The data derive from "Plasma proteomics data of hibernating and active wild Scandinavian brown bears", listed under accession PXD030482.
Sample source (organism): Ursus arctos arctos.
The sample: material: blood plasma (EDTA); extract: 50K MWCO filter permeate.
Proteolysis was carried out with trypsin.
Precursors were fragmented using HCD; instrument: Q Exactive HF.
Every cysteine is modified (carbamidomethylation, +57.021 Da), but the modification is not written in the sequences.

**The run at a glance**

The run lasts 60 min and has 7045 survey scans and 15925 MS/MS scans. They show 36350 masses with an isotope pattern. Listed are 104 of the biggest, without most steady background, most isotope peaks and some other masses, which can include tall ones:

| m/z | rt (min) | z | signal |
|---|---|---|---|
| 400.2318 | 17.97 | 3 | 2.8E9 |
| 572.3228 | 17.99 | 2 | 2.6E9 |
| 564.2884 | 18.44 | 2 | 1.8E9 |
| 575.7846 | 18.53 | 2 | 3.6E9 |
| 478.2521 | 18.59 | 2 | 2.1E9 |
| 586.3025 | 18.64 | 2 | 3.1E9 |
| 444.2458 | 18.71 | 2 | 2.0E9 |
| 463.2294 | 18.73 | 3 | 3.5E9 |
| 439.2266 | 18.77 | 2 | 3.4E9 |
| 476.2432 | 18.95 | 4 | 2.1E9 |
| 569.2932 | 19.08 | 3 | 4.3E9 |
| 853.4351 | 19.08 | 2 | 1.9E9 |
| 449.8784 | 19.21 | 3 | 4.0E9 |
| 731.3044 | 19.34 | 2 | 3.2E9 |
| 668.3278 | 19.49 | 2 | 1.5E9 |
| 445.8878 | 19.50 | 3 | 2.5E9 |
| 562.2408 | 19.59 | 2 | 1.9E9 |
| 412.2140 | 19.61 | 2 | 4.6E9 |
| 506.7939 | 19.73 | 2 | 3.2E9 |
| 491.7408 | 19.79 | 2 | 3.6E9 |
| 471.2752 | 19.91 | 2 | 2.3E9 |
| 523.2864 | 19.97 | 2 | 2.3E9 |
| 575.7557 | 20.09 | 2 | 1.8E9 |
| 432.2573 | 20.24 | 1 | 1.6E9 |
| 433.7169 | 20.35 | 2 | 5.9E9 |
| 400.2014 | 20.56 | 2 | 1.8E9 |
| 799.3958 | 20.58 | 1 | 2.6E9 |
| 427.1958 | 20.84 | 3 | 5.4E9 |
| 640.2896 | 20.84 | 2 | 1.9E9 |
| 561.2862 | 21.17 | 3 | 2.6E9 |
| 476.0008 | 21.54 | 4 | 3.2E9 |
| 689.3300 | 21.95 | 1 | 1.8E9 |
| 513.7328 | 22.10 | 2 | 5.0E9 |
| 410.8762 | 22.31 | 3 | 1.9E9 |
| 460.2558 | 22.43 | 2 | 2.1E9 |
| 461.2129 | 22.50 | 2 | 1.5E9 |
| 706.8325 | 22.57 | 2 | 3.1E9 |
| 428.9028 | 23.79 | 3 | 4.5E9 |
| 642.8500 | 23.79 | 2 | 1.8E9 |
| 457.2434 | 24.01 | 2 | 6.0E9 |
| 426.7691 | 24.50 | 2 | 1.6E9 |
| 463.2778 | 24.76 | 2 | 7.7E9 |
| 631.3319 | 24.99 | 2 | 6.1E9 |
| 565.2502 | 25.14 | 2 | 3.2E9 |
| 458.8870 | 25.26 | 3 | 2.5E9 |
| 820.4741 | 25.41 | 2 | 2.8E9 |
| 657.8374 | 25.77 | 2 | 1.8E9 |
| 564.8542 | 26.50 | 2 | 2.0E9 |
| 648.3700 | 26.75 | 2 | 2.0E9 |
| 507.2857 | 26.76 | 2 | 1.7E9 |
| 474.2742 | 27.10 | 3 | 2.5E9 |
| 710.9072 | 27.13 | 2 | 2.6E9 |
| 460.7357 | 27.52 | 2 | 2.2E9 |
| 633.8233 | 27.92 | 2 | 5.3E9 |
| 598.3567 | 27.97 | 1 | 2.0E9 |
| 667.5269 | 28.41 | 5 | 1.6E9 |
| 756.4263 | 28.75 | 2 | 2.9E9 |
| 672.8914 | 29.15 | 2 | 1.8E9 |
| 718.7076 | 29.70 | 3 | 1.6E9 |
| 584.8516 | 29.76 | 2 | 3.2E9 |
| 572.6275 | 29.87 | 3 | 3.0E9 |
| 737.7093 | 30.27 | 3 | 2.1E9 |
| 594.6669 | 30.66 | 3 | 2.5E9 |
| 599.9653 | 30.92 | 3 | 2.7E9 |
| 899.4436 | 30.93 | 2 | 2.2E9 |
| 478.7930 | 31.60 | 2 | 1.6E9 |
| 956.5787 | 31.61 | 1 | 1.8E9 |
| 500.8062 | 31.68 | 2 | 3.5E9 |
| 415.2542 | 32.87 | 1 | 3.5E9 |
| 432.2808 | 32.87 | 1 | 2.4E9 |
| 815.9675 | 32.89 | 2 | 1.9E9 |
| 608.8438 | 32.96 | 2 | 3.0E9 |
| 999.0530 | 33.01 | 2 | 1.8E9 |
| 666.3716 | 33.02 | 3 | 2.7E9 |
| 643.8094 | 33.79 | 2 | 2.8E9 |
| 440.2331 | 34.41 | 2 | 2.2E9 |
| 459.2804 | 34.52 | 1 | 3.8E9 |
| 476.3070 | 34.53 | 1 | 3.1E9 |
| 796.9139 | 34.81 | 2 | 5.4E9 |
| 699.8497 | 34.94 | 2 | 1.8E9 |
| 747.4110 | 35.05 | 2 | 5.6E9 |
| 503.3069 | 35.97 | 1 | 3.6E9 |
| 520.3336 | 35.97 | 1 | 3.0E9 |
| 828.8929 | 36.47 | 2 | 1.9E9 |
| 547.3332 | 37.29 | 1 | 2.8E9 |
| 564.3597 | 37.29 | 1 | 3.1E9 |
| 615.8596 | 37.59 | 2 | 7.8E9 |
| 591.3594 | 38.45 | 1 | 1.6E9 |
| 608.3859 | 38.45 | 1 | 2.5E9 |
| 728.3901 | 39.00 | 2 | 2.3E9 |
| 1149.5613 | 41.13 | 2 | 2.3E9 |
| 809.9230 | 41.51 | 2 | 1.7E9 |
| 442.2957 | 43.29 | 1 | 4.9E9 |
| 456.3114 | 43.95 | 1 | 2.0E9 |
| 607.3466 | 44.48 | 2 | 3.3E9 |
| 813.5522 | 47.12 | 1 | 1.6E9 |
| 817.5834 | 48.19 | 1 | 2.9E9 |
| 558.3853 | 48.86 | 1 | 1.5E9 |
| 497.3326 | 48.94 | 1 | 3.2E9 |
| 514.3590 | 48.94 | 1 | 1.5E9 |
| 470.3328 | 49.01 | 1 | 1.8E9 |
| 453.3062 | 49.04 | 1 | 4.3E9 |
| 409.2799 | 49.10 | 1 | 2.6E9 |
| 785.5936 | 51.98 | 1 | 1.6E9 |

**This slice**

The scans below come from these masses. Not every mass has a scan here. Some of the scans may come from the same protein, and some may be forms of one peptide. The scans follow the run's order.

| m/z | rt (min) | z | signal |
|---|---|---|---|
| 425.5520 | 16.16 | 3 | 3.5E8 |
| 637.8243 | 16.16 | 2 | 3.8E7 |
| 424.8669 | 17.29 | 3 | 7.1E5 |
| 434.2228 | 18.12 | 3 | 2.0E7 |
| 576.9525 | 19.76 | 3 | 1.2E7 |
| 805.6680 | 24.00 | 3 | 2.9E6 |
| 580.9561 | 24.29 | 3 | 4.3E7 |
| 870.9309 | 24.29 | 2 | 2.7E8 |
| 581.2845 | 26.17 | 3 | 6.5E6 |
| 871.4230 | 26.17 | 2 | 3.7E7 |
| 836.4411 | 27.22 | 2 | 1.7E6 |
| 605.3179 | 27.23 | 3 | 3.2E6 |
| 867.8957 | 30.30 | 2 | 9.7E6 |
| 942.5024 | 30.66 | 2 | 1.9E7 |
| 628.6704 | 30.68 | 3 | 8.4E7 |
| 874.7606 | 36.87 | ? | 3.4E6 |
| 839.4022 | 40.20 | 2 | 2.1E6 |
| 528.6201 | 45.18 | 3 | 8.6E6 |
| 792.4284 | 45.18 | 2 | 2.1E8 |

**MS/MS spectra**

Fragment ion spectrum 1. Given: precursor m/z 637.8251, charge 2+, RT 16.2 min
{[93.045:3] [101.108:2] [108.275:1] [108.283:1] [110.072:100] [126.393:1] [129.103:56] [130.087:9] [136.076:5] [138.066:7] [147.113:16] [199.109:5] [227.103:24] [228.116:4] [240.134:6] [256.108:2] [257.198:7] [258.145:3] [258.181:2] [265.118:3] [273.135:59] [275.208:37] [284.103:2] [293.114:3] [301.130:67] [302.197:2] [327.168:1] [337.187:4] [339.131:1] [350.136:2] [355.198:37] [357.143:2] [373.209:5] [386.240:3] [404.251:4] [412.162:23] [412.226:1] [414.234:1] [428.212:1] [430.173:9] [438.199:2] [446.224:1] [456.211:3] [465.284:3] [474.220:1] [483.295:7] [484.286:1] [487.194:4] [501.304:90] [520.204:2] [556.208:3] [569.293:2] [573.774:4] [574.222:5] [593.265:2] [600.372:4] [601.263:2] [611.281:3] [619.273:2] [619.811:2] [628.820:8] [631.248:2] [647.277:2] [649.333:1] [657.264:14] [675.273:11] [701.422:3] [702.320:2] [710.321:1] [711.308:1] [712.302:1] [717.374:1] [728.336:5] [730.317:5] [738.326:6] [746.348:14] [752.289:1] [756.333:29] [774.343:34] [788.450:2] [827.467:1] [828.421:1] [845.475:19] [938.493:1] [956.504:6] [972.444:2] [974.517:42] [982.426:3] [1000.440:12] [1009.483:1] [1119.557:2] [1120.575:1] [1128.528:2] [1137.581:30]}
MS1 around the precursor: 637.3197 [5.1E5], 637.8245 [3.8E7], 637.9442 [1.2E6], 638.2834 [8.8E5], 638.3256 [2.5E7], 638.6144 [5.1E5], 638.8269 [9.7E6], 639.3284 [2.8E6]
Peak identities:
147.113: y1 +K
275.208: y2 +K
404.251: y3 +E
501.304: y4 +P
600.372: y5 +V
701.422: y6 +T
788.450: y7 +S
845.475: y8 +G
974.517: y9 +E
1137.581: y10 +Y
569.293: y10(2+)
301.130: b2 +HY
430.173: b3 +E
487.194: b4 +G
574.222: b5 +S
675.273: b6 +T
774.343: b7 +V
1000.440: b9 +PE
1128.528: b10 +K
129.103: y1-H2O
130.087: y1-NH3
257.198: y2-H2O
258.181: y2-NH3
386.240: y3-H2O
483.295: y4-H2O
827.467: y8-H2O
414.234: y8-H2O(2+)
956.504: y9-H2O
412.162: b3-H2O
657.264: b6-H2O
756.333: b7-H2O
982.426: b9-H2O
273.135: a2
647.277: a6
746.348: a7
972.444: a9
628.820: prec-H2O(2+)
199.109: int. PE-CO
227.103: int. PE
240.134: int. EK-H2O
258.145: int. EK
265.118: int. YE-CO
293.114: int. YE
337.187: int. PEK-H2O
350.136: int. YEG
355.198: int. PEK
101.108: immonium K
110.072: immonium H
136.076: immonium Y
Proposed peptide: HYEGSTVPEKK, 0.99

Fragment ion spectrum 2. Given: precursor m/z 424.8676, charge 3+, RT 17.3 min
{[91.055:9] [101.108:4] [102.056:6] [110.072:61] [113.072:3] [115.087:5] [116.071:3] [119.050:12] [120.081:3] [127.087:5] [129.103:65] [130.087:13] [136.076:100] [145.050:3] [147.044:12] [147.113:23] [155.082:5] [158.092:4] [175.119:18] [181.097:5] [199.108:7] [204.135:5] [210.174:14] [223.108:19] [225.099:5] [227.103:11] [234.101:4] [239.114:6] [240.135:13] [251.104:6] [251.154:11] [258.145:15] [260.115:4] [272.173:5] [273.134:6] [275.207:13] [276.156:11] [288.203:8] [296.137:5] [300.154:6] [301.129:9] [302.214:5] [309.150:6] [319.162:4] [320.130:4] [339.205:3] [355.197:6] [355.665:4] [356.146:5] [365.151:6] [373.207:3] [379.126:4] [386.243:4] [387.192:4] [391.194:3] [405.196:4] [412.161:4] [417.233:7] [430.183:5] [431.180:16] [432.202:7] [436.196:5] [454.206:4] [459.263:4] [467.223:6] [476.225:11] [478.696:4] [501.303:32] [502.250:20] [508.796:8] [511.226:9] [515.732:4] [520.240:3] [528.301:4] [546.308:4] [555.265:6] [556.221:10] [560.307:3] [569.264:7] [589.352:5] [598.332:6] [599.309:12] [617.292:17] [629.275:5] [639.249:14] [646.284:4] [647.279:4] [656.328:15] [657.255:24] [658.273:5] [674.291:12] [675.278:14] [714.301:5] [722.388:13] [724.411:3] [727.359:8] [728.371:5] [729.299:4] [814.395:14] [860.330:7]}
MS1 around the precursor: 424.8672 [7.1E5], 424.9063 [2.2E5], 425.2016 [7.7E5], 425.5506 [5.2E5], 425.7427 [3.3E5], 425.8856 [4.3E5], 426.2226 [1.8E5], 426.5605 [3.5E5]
Peak identities:
147.113: y1 +K
276.156: y2 +E
405.196: y3 +E
502.250: y4 +P
599.309: y5 +P
300.154: y5(2+)
656.328: y6 +G
727.359: y7 +A
814.395: y8 +S
476.225: y9(2+) +H
555.265: y11(2+) +GT
674.291: b7
129.103: y1-H2O
130.087: y1-NH3
258.145: y2-H2O
387.192: y3-H2O
355.665: y7-NH3(2+)
467.223: y9-H2O(2+)
296.137: int. GTH
356.146: int. PEE
101.108: immonium K
102.056: immonium E
110.072: immonium H
136.076: immonium Y
Proposed peptide: YGTHSAGPPEEK, 0.99

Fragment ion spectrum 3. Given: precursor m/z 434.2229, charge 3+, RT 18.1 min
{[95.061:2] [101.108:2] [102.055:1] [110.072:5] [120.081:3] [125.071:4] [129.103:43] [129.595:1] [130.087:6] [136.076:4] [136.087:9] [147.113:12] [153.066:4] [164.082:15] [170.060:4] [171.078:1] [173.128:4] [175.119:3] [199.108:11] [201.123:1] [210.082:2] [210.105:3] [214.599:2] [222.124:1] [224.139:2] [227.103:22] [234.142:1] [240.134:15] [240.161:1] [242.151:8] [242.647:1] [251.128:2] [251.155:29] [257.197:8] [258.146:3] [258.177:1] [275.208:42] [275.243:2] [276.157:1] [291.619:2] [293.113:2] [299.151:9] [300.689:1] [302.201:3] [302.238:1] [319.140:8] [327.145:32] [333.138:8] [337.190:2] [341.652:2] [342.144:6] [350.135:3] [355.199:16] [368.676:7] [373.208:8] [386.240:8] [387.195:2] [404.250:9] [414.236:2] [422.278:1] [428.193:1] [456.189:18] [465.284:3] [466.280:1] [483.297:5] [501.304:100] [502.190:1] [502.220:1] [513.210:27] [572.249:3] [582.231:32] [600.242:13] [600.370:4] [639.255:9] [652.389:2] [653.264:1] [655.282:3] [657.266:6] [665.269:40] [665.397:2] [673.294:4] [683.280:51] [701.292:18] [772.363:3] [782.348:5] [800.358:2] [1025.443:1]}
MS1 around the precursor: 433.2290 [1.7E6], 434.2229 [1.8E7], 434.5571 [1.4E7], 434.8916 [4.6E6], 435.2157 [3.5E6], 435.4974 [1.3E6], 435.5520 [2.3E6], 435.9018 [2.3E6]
Compared with scan 1, the neutral mass is about 26.01 Da heavier. Recurring here: that scan's y1, y2, y3, y4 and y5. Moved by the same mass: scan 1's b2 to 327.145, b3 to 456.189, b4 to 513.210, b5 to 600.242, b6 to 701.292.
Peak identities:
147.113: y1 +K
275.208: y2 +K
404.250: y3 +E
501.304: y4 +P
251.155: y4(2+)
600.370: y5 +V
300.689: y5(2+)
164.082: b1 +[Delta:H(2)C(2)]-H
327.145: b2 +Y
456.189: b3 +E
513.210: b4 +G
600.242: b5 +S
701.292: b6 +T
800.358: b7 +V
129.103: y1-H2O
130.087: y1-NH3
257.197: y2-H2O
129.595: y2-NH3(2+)
386.240: y3-H2O
483.297: y4-H2O
242.151: y4-H2O(2+)
414.236: y8-H2O(2+)
582.231: b5-H2O
291.619: b5-H2O(2+)
683.280: b6-H2O
342.144: b6-H2O(2+)
782.348: b7-H2O
136.087: a1
299.151: a2
428.193: a3
572.249: a5
673.294: a6
772.363: a7
173.128: int. TV-CO
199.108: int. PE-CO
201.123: int. TV
227.103: int. PE
240.134: int. EK-H2O
258.146: int. EK
293.113: int. YE
337.190: int. PEK-H2O
350.135: int. YEG
355.199: int. PEK
101.108: immonium K
102.055: immonium E
110.072: immonium H
136.076: immonium Y
Proposed peptide: [Delta:H(2)C(2)]-HYEGSTVPEKK, 0.90

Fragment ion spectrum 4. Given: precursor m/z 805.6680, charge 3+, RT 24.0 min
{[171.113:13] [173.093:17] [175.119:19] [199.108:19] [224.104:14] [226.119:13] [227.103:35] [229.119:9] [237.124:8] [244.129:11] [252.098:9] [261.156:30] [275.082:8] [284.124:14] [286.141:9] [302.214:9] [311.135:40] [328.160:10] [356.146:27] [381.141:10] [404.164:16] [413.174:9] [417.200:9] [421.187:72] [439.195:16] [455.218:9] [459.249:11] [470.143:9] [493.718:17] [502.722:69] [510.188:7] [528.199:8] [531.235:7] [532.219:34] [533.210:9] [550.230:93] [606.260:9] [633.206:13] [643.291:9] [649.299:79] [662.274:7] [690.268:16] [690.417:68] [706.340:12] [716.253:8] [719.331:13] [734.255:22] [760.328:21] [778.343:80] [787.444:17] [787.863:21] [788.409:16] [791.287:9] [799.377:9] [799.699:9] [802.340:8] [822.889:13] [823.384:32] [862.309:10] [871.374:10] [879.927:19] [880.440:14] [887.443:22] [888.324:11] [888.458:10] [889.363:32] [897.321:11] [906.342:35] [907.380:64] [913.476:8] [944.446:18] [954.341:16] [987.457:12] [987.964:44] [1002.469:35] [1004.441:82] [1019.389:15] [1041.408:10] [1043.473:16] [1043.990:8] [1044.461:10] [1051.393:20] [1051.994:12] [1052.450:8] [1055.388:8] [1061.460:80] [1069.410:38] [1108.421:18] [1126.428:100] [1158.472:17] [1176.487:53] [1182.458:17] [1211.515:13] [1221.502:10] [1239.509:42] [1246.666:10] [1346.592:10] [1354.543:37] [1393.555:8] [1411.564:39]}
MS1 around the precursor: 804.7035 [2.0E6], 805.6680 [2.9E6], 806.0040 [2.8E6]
Peak identities:
261.156: y2 +NK
421.187: y3 +C
550.230: y4 +E
649.299: y5 +V
778.343: y6 +E
907.380: y7 +E
1004.441: y8 +P
502.722: y8(2+)
1061.460: y9 +G
531.235: y9(2+)
1176.487: y10 +D
1346.592: y12 +GL
173.093: b2 +AT
690.268: b6
906.342: b8 +DT
1069.410: b9 +Y
1126.428: b10 +G
1239.509: b11 +L
1354.543: b12 +D
1411.564: b13 +G
244.129: y2-NH3
404.164: y3-NH3
532.219: y4-H2O
533.210: y4-NH3
760.328: y6-H2O
493.718: y8-H2O(2+)
1158.472: y10-H2O
1051.393: b9-H2O
1108.421: b10-H2O
1221.502: b11-H2O
1393.555: b13-H2O
662.274: a6
1041.408: a9
1211.515: a11
171.113: int. GL
199.108: int. PE-CO
227.103: int. PE
229.119: int. LD
275.082: int. CN
284.124: int. GPE
286.141: int. GLD
356.146: int. PEE
455.218: int. PEEV
470.143: int. GCHD
Proposed peptide: ATYGCHDTYGLDGPEEVECNK, 0.99

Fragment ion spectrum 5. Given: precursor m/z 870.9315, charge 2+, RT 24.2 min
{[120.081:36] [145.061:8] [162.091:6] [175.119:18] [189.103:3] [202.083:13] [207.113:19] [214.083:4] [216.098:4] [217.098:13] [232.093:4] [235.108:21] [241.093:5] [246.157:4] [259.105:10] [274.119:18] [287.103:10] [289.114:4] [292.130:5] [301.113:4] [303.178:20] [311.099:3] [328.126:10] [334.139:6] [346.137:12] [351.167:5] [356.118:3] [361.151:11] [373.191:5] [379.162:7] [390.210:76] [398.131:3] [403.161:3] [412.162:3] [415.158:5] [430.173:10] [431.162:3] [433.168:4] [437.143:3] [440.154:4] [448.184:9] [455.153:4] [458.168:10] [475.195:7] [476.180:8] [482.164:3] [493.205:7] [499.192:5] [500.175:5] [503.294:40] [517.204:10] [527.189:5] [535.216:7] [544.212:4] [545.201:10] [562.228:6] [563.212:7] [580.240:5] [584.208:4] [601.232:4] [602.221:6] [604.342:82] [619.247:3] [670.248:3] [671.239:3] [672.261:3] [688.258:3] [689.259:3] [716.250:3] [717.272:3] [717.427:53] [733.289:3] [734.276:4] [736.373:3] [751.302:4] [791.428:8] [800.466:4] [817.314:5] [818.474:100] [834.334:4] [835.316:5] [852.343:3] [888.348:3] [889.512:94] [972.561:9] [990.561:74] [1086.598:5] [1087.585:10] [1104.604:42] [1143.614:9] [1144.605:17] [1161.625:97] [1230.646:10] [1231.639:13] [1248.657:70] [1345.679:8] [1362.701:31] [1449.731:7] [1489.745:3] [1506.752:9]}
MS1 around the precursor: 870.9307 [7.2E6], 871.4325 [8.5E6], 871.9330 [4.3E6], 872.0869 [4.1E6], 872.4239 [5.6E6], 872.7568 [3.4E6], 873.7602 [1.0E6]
Peak identities:
175.119: y1 +R
246.157: y2 +A
303.178: y3 +G
390.210: y4 +S
503.294: y5 +I
604.342: y6 +T
717.427: y7 +L
818.474: y8 +T
889.512: y9 +A
990.561: y10 +T
1104.604: y11 +N
1161.625: y12 +G
1248.657: y13 +S
1362.701: y14 +N
1449.731: y15 +S
1506.752: y16 +G
235.108: b2 +FS
292.130: b3 +G
379.162: b4 +S
493.205: b5 +N
580.240: b6 +S
751.302: b8 +GN
852.343: b9 +T
800.466: y8-H2O
1086.598: y11-H2O
1087.585: y11-NH3
1143.614: y12-H2O
1144.605: y12-NH3
1230.646: y13-H2O
1231.639: y13-NH3
1345.679: y14-NH3
217.098: b2-H2O
274.119: b3-H2O
361.151: b4-H2O
475.195: b5-H2O
476.180: b5-NH3
562.228: b6-H2O
563.212: b6-NH3
619.247: b7-H2O
733.289: b8-H2O
734.276: b8-NH3
834.334: b9-H2O
835.316: b9-NH3
207.113: a2
351.167: a4
145.061: int. SG
202.083: int. SN
214.083: int. SGS-H2O
216.098: int. NT
232.093: int. SGS
241.093: int. GSN-H2O
259.105: int. GSN
289.114: int. SNS
346.137: int. SGSN
120.081: immonium F
Proposed peptide: FSGSNSGNTATLTISGAR, 0.99

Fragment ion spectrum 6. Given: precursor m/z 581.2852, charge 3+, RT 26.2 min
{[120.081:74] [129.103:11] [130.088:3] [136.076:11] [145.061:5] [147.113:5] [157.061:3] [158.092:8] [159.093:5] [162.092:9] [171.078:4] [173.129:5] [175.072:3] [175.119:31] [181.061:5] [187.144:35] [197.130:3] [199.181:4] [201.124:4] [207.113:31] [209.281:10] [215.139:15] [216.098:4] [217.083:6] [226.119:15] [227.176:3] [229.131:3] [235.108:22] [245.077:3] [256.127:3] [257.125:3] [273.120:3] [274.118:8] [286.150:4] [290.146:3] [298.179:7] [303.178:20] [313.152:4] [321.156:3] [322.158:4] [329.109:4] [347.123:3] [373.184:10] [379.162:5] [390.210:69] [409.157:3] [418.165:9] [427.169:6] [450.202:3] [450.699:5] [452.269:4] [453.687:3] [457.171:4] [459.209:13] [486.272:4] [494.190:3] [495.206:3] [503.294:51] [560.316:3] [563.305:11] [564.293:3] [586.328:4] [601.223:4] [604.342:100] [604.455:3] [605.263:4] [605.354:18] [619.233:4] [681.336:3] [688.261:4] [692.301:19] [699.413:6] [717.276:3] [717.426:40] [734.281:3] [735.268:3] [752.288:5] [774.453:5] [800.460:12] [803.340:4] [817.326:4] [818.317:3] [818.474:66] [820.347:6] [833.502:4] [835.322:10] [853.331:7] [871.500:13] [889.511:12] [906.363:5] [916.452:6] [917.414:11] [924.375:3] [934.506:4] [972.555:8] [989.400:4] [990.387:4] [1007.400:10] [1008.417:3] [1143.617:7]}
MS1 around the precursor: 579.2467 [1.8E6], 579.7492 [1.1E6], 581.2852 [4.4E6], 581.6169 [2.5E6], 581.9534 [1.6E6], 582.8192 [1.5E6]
Relative to scan 5, this peptide measures about 0.99 Da heavier. The peaks in common include that scan's y1, y3, y4, y5, y6, y7, y8 and y9. Shifted by that mass: that scan's b5 to 494.190, b8 to 752.288, b9 to 853.331.
Peak identities:
175.119: y1 +R
303.178: y3 +GA
390.210: y4 +S
503.294: y5 +I
604.342: y6 +T
717.426: y7 +L
818.474: y8 +T
889.511: y9 +A
235.108: b2 +FS
379.162: b4 +GS
494.190: b5 +N[Deamidated]
752.288: b8 +SGN
853.331: b9 +T
924.375: b10 +A
158.092: y1-NH3
229.131: y2-NH3
286.150: y3-NH3
373.184: y4-NH3
486.272: y5-NH3
586.328: y6-H2O
699.413: y7-H2O
800.460: y8-H2O
871.500: y9-H2O
972.555: y10-H2O
1143.617: y12-H2O
274.118: b3-H2O
734.281: b8-H2O
835.322: b9-H2O
906.363: b10-H2O
1007.400: b11-H2O
207.113: a2
145.061: int. SG
173.129: int. IS-CO
187.144: int. TL-CO
197.130: int. TL-H2O
201.124: int. IS
215.139: int. TL
216.098: int. NT
273.120: int. GNT
347.123: int. SGSN[Deamidated]
120.081: immonium F
Proposed peptide: FSGSN[Deamidated]SGNTATLTISGAR, 0.90; else FSGSNSGN[Deamidated]TATLTISGAR, 0.05
The peaks do not settle the modification site.

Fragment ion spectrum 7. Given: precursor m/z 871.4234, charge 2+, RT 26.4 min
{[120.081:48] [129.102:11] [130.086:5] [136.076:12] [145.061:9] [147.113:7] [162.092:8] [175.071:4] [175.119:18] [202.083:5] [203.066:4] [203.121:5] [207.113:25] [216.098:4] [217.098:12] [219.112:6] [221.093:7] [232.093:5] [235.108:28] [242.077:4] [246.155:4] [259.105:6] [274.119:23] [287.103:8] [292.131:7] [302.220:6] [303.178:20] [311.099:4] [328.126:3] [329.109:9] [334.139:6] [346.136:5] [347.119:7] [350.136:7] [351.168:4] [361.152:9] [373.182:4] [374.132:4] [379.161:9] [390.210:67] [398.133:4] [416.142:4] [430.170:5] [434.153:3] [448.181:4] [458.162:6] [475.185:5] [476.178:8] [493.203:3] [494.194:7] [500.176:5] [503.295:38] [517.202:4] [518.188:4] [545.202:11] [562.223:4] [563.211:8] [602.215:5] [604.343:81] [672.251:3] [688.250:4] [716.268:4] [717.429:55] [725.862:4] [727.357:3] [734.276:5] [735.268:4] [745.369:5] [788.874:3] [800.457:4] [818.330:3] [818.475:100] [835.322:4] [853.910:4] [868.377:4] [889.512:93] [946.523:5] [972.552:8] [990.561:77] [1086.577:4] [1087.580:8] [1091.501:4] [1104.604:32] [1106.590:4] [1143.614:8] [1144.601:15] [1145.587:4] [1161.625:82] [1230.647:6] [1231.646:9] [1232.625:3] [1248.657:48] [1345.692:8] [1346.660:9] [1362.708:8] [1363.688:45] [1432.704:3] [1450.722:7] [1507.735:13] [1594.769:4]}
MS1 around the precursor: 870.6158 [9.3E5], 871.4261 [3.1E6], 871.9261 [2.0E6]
Same neutral mass as scan 6, at another charge and at about the same time. The peaks in common include that scan's y1, y3, y4, y5, y6, y7, y8 and y9.
Peak identities:
175.119: y1 +R
246.155: y2 +A
303.178: y3 +G
390.210: y4 +S
503.295: y5 +I
604.343: y6 +T
717.429: y7 +L
818.475: y8 +T
889.512: y9 +A
990.561: y10 +T
1104.604: y11 +N
1161.625: y12 +G
1248.657: y13 +S
1363.688: y14 +N[Deamidated]
1450.722: y15 +S
725.862: y15(2+)
1507.735: y16 +G
1594.769: y17 +S
235.108: b2 +FS
292.131: b3 +G
379.161: b4 +S
494.194: b5 +N[Deamidated]
373.182: y4-NH3
800.457: y8-H2O
972.552: y10-H2O
1087.580: y11-NH3
1143.614: y12-H2O
1144.601: y12-NH3
1230.647: y13-H2O
1346.660: y14-NH3
1432.704: y15-H2O
745.369: y16-H2O(2+)
217.098: b2-H2O
274.119: b3-H2O
361.152: b4-H2O
476.178: b5-H2O
563.211: b6-H2O
734.276: b8-H2O
835.322: b9-H2O
207.113: a2
351.168: a4
145.061: int. SG
175.071: int. SN[Deamidated]-CO
203.066: int. SN[Deamidated]
216.098: int. NT
232.093: int. SGS
259.105: int. SGN
347.119: int. SGSN[Deamidated]
374.132: int. N[Deamidated]SGN
120.081: immonium F
1231.646: y13-H2O isotope
Proposed peptide: FSGSN[Deamidated]SGNTATLTISGAR, 0.99

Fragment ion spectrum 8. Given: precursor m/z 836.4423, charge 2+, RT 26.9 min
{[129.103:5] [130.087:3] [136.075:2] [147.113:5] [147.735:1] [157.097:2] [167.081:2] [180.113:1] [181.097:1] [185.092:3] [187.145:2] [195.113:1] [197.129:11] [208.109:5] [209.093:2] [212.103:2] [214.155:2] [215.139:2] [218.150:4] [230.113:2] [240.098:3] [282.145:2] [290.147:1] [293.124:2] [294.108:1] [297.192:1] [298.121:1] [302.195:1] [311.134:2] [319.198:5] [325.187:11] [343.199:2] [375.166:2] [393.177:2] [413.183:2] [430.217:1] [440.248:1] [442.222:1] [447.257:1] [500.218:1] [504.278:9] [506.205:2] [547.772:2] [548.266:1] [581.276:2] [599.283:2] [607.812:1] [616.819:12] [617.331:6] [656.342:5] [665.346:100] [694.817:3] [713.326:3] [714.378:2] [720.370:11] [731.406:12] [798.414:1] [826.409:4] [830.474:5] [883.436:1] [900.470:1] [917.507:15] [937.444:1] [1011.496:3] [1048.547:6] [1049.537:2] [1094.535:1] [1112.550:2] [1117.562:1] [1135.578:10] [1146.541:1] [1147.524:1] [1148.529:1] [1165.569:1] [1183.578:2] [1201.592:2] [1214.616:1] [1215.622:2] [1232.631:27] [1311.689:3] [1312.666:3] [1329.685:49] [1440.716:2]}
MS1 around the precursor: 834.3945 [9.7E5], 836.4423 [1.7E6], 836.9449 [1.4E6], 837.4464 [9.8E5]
Peak identities:
147.113: y1 +K
218.150: y2 +A
319.198: y3 +T
447.257: y4 +Q
504.278: y5 +G
731.406: y7 +NL
830.474: y8 +V
917.507: y9 +S
1048.547: y10 +M
1135.578: y11 +S
1232.631: y12 +P
616.819: y12(2+)
1329.685: y13 +P
665.346: y13(2+)
215.139: b2 +LT
343.199: b3 +Q
440.248: b4 +P
129.103: y1-H2O
130.087: y1-NH3
714.378: y7-NH3
1117.562: y11-H2O
1214.616: y12-H2O
607.812: y12-H2O(2+)
1312.666: y13-NH3
656.342: y13-H2O(2+)
1440.716: y14-NH3
720.370: y14-H2O(2+)
197.129: b2-H2O
325.187: b3-H2O
187.145: a2
157.097: int. PS-CO
167.081: int. PS-H2O
185.092: int. PS
195.113: int. PP
212.103: int. TQ-H2O
230.113: int. TQ
282.145: int. PPS
413.183: int. PPSM
500.218: int. PPSMS
599.283: int. PPSMSV
Proposed peptide: LTQPPSMSVNLGQTAK, 0.99

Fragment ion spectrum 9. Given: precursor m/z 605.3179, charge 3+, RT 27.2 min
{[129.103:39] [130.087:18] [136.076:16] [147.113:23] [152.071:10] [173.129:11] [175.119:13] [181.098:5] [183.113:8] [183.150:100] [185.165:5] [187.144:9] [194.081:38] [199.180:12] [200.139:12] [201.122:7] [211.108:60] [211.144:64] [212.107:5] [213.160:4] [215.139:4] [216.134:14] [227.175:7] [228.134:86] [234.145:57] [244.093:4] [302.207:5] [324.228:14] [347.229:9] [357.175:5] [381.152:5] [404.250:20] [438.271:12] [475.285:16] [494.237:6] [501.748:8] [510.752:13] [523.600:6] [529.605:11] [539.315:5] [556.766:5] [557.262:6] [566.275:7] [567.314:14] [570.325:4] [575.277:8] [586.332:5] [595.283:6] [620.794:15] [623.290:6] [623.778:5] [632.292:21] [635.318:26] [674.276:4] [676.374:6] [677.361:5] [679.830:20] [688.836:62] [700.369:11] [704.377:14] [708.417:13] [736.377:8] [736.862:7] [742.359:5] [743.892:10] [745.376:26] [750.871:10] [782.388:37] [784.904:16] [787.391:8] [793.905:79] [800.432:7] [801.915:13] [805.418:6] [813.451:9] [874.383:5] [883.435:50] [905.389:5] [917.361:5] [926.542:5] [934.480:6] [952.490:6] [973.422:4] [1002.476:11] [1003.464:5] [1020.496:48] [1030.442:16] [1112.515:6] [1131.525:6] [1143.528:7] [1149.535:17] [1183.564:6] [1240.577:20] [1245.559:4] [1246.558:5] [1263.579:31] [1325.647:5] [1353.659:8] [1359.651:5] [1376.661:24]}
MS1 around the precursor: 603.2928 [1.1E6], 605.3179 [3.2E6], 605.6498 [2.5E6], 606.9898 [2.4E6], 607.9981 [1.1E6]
Peak identities:
147.113: y1 +K
234.145: y2 +S
347.229: y3 +L
404.250: y4 +G
475.285: y5 +A
635.318: y6 +C
782.388: y7 +F
883.435: y8 +T
1020.496: y9 +H
510.752: y9(2+)
1149.535: y10 +E
575.277: y10(2+)
1263.579: y11 +N
632.292: y11(2+)
1376.661: y12 +L
688.836: y12(2+)
745.376: y13(2+) +I
793.905: y14(2+) +P
529.605: y14(3+)
228.134: b2 +VQ
438.271: b4 +PI
129.103: y1-H2O
130.087: y1-NH3
216.134: y2-H2O
1002.476: y9-H2O
1003.464: y9-NH3
501.748: y9-H2O(2+)
1131.525: y10-H2O
1245.559: y11-H2O
1246.558: y11-NH3
623.290: y11-H2O(2+)
623.778: y11-NH3(2+)
679.830: y12-H2O(2+)
736.377: y13-H2O(2+)
736.862: y13-NH3(2+)
784.904: y14-H2O(2+)
211.108: b2-NH3
200.139: a2
173.129: int. LS-CO
183.113: int. LS-H2O
183.150: int. PI-CO
199.180: int. IL-CO
201.122: int. LS
211.144: int. PI
227.175: int. IL
244.093: int. NE
324.228: int. PIL
357.175: int. LNE
381.152: int. NEH
494.237: int. LNEH
567.314: int. PILNE
704.377: int. PILNEH
Proposed peptide: VQPILNEHTFCAGLSK, 0.90

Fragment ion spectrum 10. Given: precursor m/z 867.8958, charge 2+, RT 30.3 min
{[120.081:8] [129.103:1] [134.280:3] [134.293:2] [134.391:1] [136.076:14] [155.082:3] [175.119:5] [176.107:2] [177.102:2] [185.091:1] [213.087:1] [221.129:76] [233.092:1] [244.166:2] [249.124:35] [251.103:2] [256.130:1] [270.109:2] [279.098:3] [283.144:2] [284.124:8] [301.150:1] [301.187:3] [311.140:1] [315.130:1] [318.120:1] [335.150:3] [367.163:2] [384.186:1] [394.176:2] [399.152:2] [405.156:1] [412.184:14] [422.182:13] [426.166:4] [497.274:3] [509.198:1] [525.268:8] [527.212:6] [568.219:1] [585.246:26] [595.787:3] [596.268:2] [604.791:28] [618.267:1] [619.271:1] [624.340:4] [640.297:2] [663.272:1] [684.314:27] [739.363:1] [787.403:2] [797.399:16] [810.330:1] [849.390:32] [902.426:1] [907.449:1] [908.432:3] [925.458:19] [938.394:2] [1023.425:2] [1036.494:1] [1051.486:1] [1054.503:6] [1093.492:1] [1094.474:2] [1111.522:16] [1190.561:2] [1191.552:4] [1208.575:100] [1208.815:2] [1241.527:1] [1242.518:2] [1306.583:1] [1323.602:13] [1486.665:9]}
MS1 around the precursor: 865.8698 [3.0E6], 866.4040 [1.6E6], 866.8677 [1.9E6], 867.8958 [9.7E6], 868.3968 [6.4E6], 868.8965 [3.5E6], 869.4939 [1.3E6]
Peak identities:
175.119: y1 +R
335.150: y2 +C
422.182: y3 +S
585.246: y4 +Y
684.314: y5 +V
797.399: y6 +I
925.458: y7 +Q
1054.503: y8 +E
1111.522: y9 +G
1208.575: y10 +P
604.791: y10(2+)
1323.602: y11 +D
1486.665: y12 +Y
249.124: b2 +TF
412.184: b3 +Y
527.212: b4 +D
810.330: b7 +PGE
938.394: b8 +Q
318.120: y2-NH3
405.156: y3-NH3
568.219: y4-NH3
907.449: y7-H2O
908.432: y7-NH3
1036.494: y8-H2O
1190.561: y10-H2O
1191.552: y10-NH3
595.787: y10-H2O(2+)
1306.583: y11-NH3
394.176: b3-H2O
663.272: b6-H2O
221.129: a2
155.082: int. PG
185.091: int. DP-CO
213.087: int. DP
233.092: int. YS-H2O
251.103: int. YS
270.109: int. DPG
279.098: int. YD
283.144: int. FY-CO
284.124: int. PGE
311.140: int. FY
315.130: int. GEQ
399.152: int. DPGE
426.166: int. FYD
525.268: int. PGEQI
624.340: int. PGEQIV
120.081: immonium F
136.076: immonium Y
Proposed peptide: TFYDPGEQIVYSCR, 0.99

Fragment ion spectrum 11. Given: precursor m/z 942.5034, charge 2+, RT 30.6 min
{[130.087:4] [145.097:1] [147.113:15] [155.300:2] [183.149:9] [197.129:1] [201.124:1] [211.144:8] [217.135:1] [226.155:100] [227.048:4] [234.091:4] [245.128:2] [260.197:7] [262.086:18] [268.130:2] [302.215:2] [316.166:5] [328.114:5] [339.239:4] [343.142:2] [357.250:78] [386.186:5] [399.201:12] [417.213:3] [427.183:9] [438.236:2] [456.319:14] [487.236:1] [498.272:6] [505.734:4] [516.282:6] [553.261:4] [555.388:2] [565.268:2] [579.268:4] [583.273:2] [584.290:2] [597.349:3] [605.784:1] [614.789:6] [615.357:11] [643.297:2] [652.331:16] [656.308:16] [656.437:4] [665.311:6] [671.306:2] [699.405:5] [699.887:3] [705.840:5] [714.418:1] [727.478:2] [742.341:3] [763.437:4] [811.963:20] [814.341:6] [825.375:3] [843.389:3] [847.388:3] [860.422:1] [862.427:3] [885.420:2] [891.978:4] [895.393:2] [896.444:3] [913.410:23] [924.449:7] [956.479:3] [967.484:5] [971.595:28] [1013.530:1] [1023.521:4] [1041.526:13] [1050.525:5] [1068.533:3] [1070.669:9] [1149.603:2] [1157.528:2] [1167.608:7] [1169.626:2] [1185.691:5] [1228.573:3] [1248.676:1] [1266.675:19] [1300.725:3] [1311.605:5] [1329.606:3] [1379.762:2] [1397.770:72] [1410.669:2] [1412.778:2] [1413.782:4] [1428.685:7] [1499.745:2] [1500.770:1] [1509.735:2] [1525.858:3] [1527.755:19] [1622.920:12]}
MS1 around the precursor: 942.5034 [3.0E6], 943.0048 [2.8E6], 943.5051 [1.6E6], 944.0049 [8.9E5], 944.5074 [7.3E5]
Peak identities:
147.113: y1 +K
260.197: y2 +L
357.250: y3 +P
456.319: y4 +V
555.388: y5 +V
656.437: y6 +T
727.478: y7 +A
971.595: y9 +PF
1070.669: y10 +V
1185.691: y11 +D
1300.725: y12 +D
1397.770: y13 +P
1525.858: y14 +K
763.437: y14(2+)
1622.920: y15 +P
811.963: y15(2+)
891.978: y16(2+) +C
262.086: b2 +TC
487.236: b4 +PK
584.290: b5 +P
814.341: b7 +DD
913.410: b8 +V
505.734: b9(2+) +P
1157.528: b10 +F
579.268: b10(2+)
1228.573: b11 +A
614.789: b11(2+)
1329.606: b12 +T
665.311: b12(2+)
1428.685: b13 +V
1527.755: b14 +V
130.087: y1-NH3
339.239: y3-H2O
1379.762: y13-H2O
895.393: b8-H2O
605.784: b11-H2O(2+)
1311.605: b12-H2O
656.308: b12-H2O(2+)
1410.669: b13-H2O
705.840: b13-H2O(2+)
1509.735: b14-H2O
234.091: a2
885.420: a8
183.149: int. PL-CO
197.129: int. VP
201.124: int. TV
211.144: int. PL
217.135: int. PF-CO
226.155: int. PK
245.128: int. PF
316.166: int. PFA
328.114: int. PDD
386.186: int. CPK
417.213: int. PFAT
427.183: int. PDDV
438.236: int. PKPD
516.282: int. PFATV
553.261: int. PKPDD
652.331: int. PKPDDV
671.306: int. PDDVPF
Proposed peptide: TCPKPDDVPFATVVPLK, 0.99

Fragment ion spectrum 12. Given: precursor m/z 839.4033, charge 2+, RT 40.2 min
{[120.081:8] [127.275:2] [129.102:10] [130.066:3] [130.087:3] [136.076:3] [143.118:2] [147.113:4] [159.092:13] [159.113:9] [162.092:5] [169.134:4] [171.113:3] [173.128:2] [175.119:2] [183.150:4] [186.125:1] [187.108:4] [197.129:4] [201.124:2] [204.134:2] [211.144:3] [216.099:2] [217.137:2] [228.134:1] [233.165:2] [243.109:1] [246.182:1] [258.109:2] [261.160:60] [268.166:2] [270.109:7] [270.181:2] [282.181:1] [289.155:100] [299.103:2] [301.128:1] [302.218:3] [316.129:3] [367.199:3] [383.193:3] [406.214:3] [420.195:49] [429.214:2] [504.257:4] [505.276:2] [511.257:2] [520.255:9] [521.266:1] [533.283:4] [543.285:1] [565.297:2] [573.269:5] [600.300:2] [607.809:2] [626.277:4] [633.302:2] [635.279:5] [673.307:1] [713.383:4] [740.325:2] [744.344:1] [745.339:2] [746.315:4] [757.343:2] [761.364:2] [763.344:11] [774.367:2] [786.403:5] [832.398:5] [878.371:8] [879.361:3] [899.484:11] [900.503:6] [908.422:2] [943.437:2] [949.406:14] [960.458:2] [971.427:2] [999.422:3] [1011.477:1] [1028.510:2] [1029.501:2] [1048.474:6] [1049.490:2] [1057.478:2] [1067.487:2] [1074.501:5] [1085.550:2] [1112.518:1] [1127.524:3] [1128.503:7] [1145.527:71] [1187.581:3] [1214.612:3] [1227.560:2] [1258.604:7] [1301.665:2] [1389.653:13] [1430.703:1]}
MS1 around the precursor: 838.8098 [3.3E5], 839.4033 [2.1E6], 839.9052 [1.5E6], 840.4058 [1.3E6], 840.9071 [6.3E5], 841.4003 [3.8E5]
Peak identities:
147.113: y1 +K
246.182: y2 +V
406.214: y3 +C
520.255: y4 +N
635.279: y5 +D
763.344: y6 +Q
878.371: y7 +D
949.406: y8 +A
1048.474: y9 +V
1145.527: y10 +P
573.269: y10(2+)
1258.604: y11 +L
1389.653: y12 +M
289.155: b2 +[Delta:H(2)C(2)]-YV
420.195: b3 +M
533.283: b4 +L
129.102: y1-H2O
130.087: y1-NH3
746.315: y6-NH3
1127.524: y10-H2O
1128.503: y10-NH3
162.092: a1
261.160: a2
143.118: int. VA-CO
169.134: int. PV-CO
171.113: int. VA
183.150: int. LP-CO
197.129: int. PV
211.144: int. LP
268.166: int. PVA
383.193: int. PVAD
626.277: int. PVADQD
136.076: immonium Y
Proposed peptide: [Delta:H(2)C(2)]-YVMLPVADQDNCVK, 0.85

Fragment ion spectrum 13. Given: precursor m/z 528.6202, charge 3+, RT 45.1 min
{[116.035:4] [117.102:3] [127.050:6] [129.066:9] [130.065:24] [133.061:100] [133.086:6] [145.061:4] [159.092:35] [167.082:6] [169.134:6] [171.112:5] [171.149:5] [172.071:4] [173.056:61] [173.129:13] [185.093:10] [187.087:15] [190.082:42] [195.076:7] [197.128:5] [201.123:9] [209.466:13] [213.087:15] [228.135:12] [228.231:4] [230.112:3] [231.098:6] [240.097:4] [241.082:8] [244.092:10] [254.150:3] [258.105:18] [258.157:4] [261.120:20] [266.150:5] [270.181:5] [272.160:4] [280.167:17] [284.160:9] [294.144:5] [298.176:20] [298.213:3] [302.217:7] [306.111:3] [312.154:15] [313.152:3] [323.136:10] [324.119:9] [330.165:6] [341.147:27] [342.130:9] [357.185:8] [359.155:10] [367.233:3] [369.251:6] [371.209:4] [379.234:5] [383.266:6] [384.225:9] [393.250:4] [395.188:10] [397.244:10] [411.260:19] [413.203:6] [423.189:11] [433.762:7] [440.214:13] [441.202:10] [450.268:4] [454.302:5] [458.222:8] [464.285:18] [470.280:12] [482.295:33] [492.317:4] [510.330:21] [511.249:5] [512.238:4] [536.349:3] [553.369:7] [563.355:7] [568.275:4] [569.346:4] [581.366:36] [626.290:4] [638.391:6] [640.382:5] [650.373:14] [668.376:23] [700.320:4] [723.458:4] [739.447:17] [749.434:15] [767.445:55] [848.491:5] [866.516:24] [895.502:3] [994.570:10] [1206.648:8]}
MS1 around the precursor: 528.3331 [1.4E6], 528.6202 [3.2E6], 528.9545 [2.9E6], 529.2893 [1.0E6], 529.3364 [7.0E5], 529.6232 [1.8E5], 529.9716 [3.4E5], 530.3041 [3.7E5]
Peak identities:
133.061: y1 +N
190.082: y2 +G
261.120: y3 +A
197.128: b2 +VP
284.160: b3 +S
397.244: b4 +I
510.330: b5 +L
581.366: b6 +A
767.445: b7 +W
866.516: b8 +V
994.570: b9 +Q
116.035: y1-NH3
172.071: y2-H2O
173.056: y2-NH3
244.092: y3-NH3
700.320: y7-H2O
266.150: b3-H2O
379.234: b4-H2O
492.317: b5-H2O
563.355: b6-H2O
749.434: b7-H2O
1206.648: b11-H2O
169.134: a2
369.251: a4
553.369: a6
739.447: a7
129.066: int. AG
167.082: int. PS-H2O
171.112: int. VA
173.129: int. SI-CO
185.093: int. PS
201.123: int. SI
213.087: int. ET-H2O
228.135: int. VQ
231.098: int. ET
254.150: int. TVA-H2O
272.160: int. TVA
280.167: int. PSI-H2O
298.176: int. PSI
298.213: int. ILA
312.154: int. ETV-H2O
330.165: int. ETV
341.147: int. QET-H2O
359.155: int. QET
371.209: int. LAW
411.260: int. PSIL
458.222: int. VQET
470.280: int. LAWV
482.295: int. PSILA
668.376: int. PSILAW
159.092: immonium W
Proposed peptide: VPSILAWVQETVAGN, 0.99

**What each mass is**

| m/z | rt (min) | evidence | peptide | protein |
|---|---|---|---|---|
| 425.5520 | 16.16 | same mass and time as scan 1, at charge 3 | HYEGSTVPEKK | Haptoglobin (A0A452S2W8) |
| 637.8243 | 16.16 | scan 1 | HYEGSTVPEKK | Haptoglobin (A0A452S2W8) |
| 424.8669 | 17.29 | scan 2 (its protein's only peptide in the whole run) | YGTHSAGPPEEK | CHGB (rests on one peptide) |
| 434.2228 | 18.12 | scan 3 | [Delta:H(2)C(2)]-HYEGSTVPEKK | Haptoglobin (A0A452S2W8) |
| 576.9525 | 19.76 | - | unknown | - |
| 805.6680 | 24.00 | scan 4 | ATYGCHDTYGLDGPEEVECNK | APOH |
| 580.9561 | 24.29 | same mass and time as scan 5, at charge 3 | FSGSNSGNTATLTISGAR | Ig-like domain-containing protein (A0A452QLV6) |
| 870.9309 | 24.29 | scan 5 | FSGSNSGNTATLTISGAR | Ig-like domain-containing protein (A0A452QLV6) |
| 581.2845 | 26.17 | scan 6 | FSGSN[Deamidated]SGNTATLTISGAR (site uncertain) | Ig-like domain-containing protein (A0A452QLV6) |
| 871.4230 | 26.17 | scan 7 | FSGSN[Deamidated]SGNTATLTISGAR | Ig-like domain-containing protein (A0A452QLV6) |
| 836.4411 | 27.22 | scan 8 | LTQPPSMSVNLGQTAK | Ig-like domain-containing protein (A0A452QLV6) |
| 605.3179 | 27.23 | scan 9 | VQPILNEHTFCAGLSK | Haptoglobin (A0A452S2W8) |
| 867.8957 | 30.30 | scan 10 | TFYDPGEQIVYSCR | APOH |
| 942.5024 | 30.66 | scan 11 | TCPKPDDVPFATVVPLK | APOH |
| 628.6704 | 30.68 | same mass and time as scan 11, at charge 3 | TCPKPDDVPFATVVPLK | APOH |
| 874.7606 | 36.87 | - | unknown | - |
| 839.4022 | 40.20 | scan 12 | [Delta:H(2)C(2)]-YVMLPVADQDNCVK | Haptoglobin (A0A452S2W8) |
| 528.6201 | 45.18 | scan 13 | VPSILAWVQETVAGN | Haptoglobin (A0A452S2W8) |
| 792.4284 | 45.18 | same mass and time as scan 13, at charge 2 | VPSILAWVQETVAGN | Haptoglobin (A0A452S2W8) |

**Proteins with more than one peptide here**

- Scans 1, 3, 9, 12 and 13: 4 peptides of Haptoglobin (A0A452S2W8, Ursus americanus). These scans cover residues 238-262, 270-285 and 332-346 of its 346 residues.
- Scans 4, 10 and 11: 3 peptides of Beta-2-glycoprotein 1 (APOH, A0A452RRK4, Ursus americanus). These scans cover residues 22-52 and 230-250 of its 345 residues.
- Scans 5, 6, 7 and 8: 2 peptides of Ig-like domain-containing protein (A0A452QLV6, Ursus americanus). These scans cover residues 6-21 and 63-80 of its 106 residues.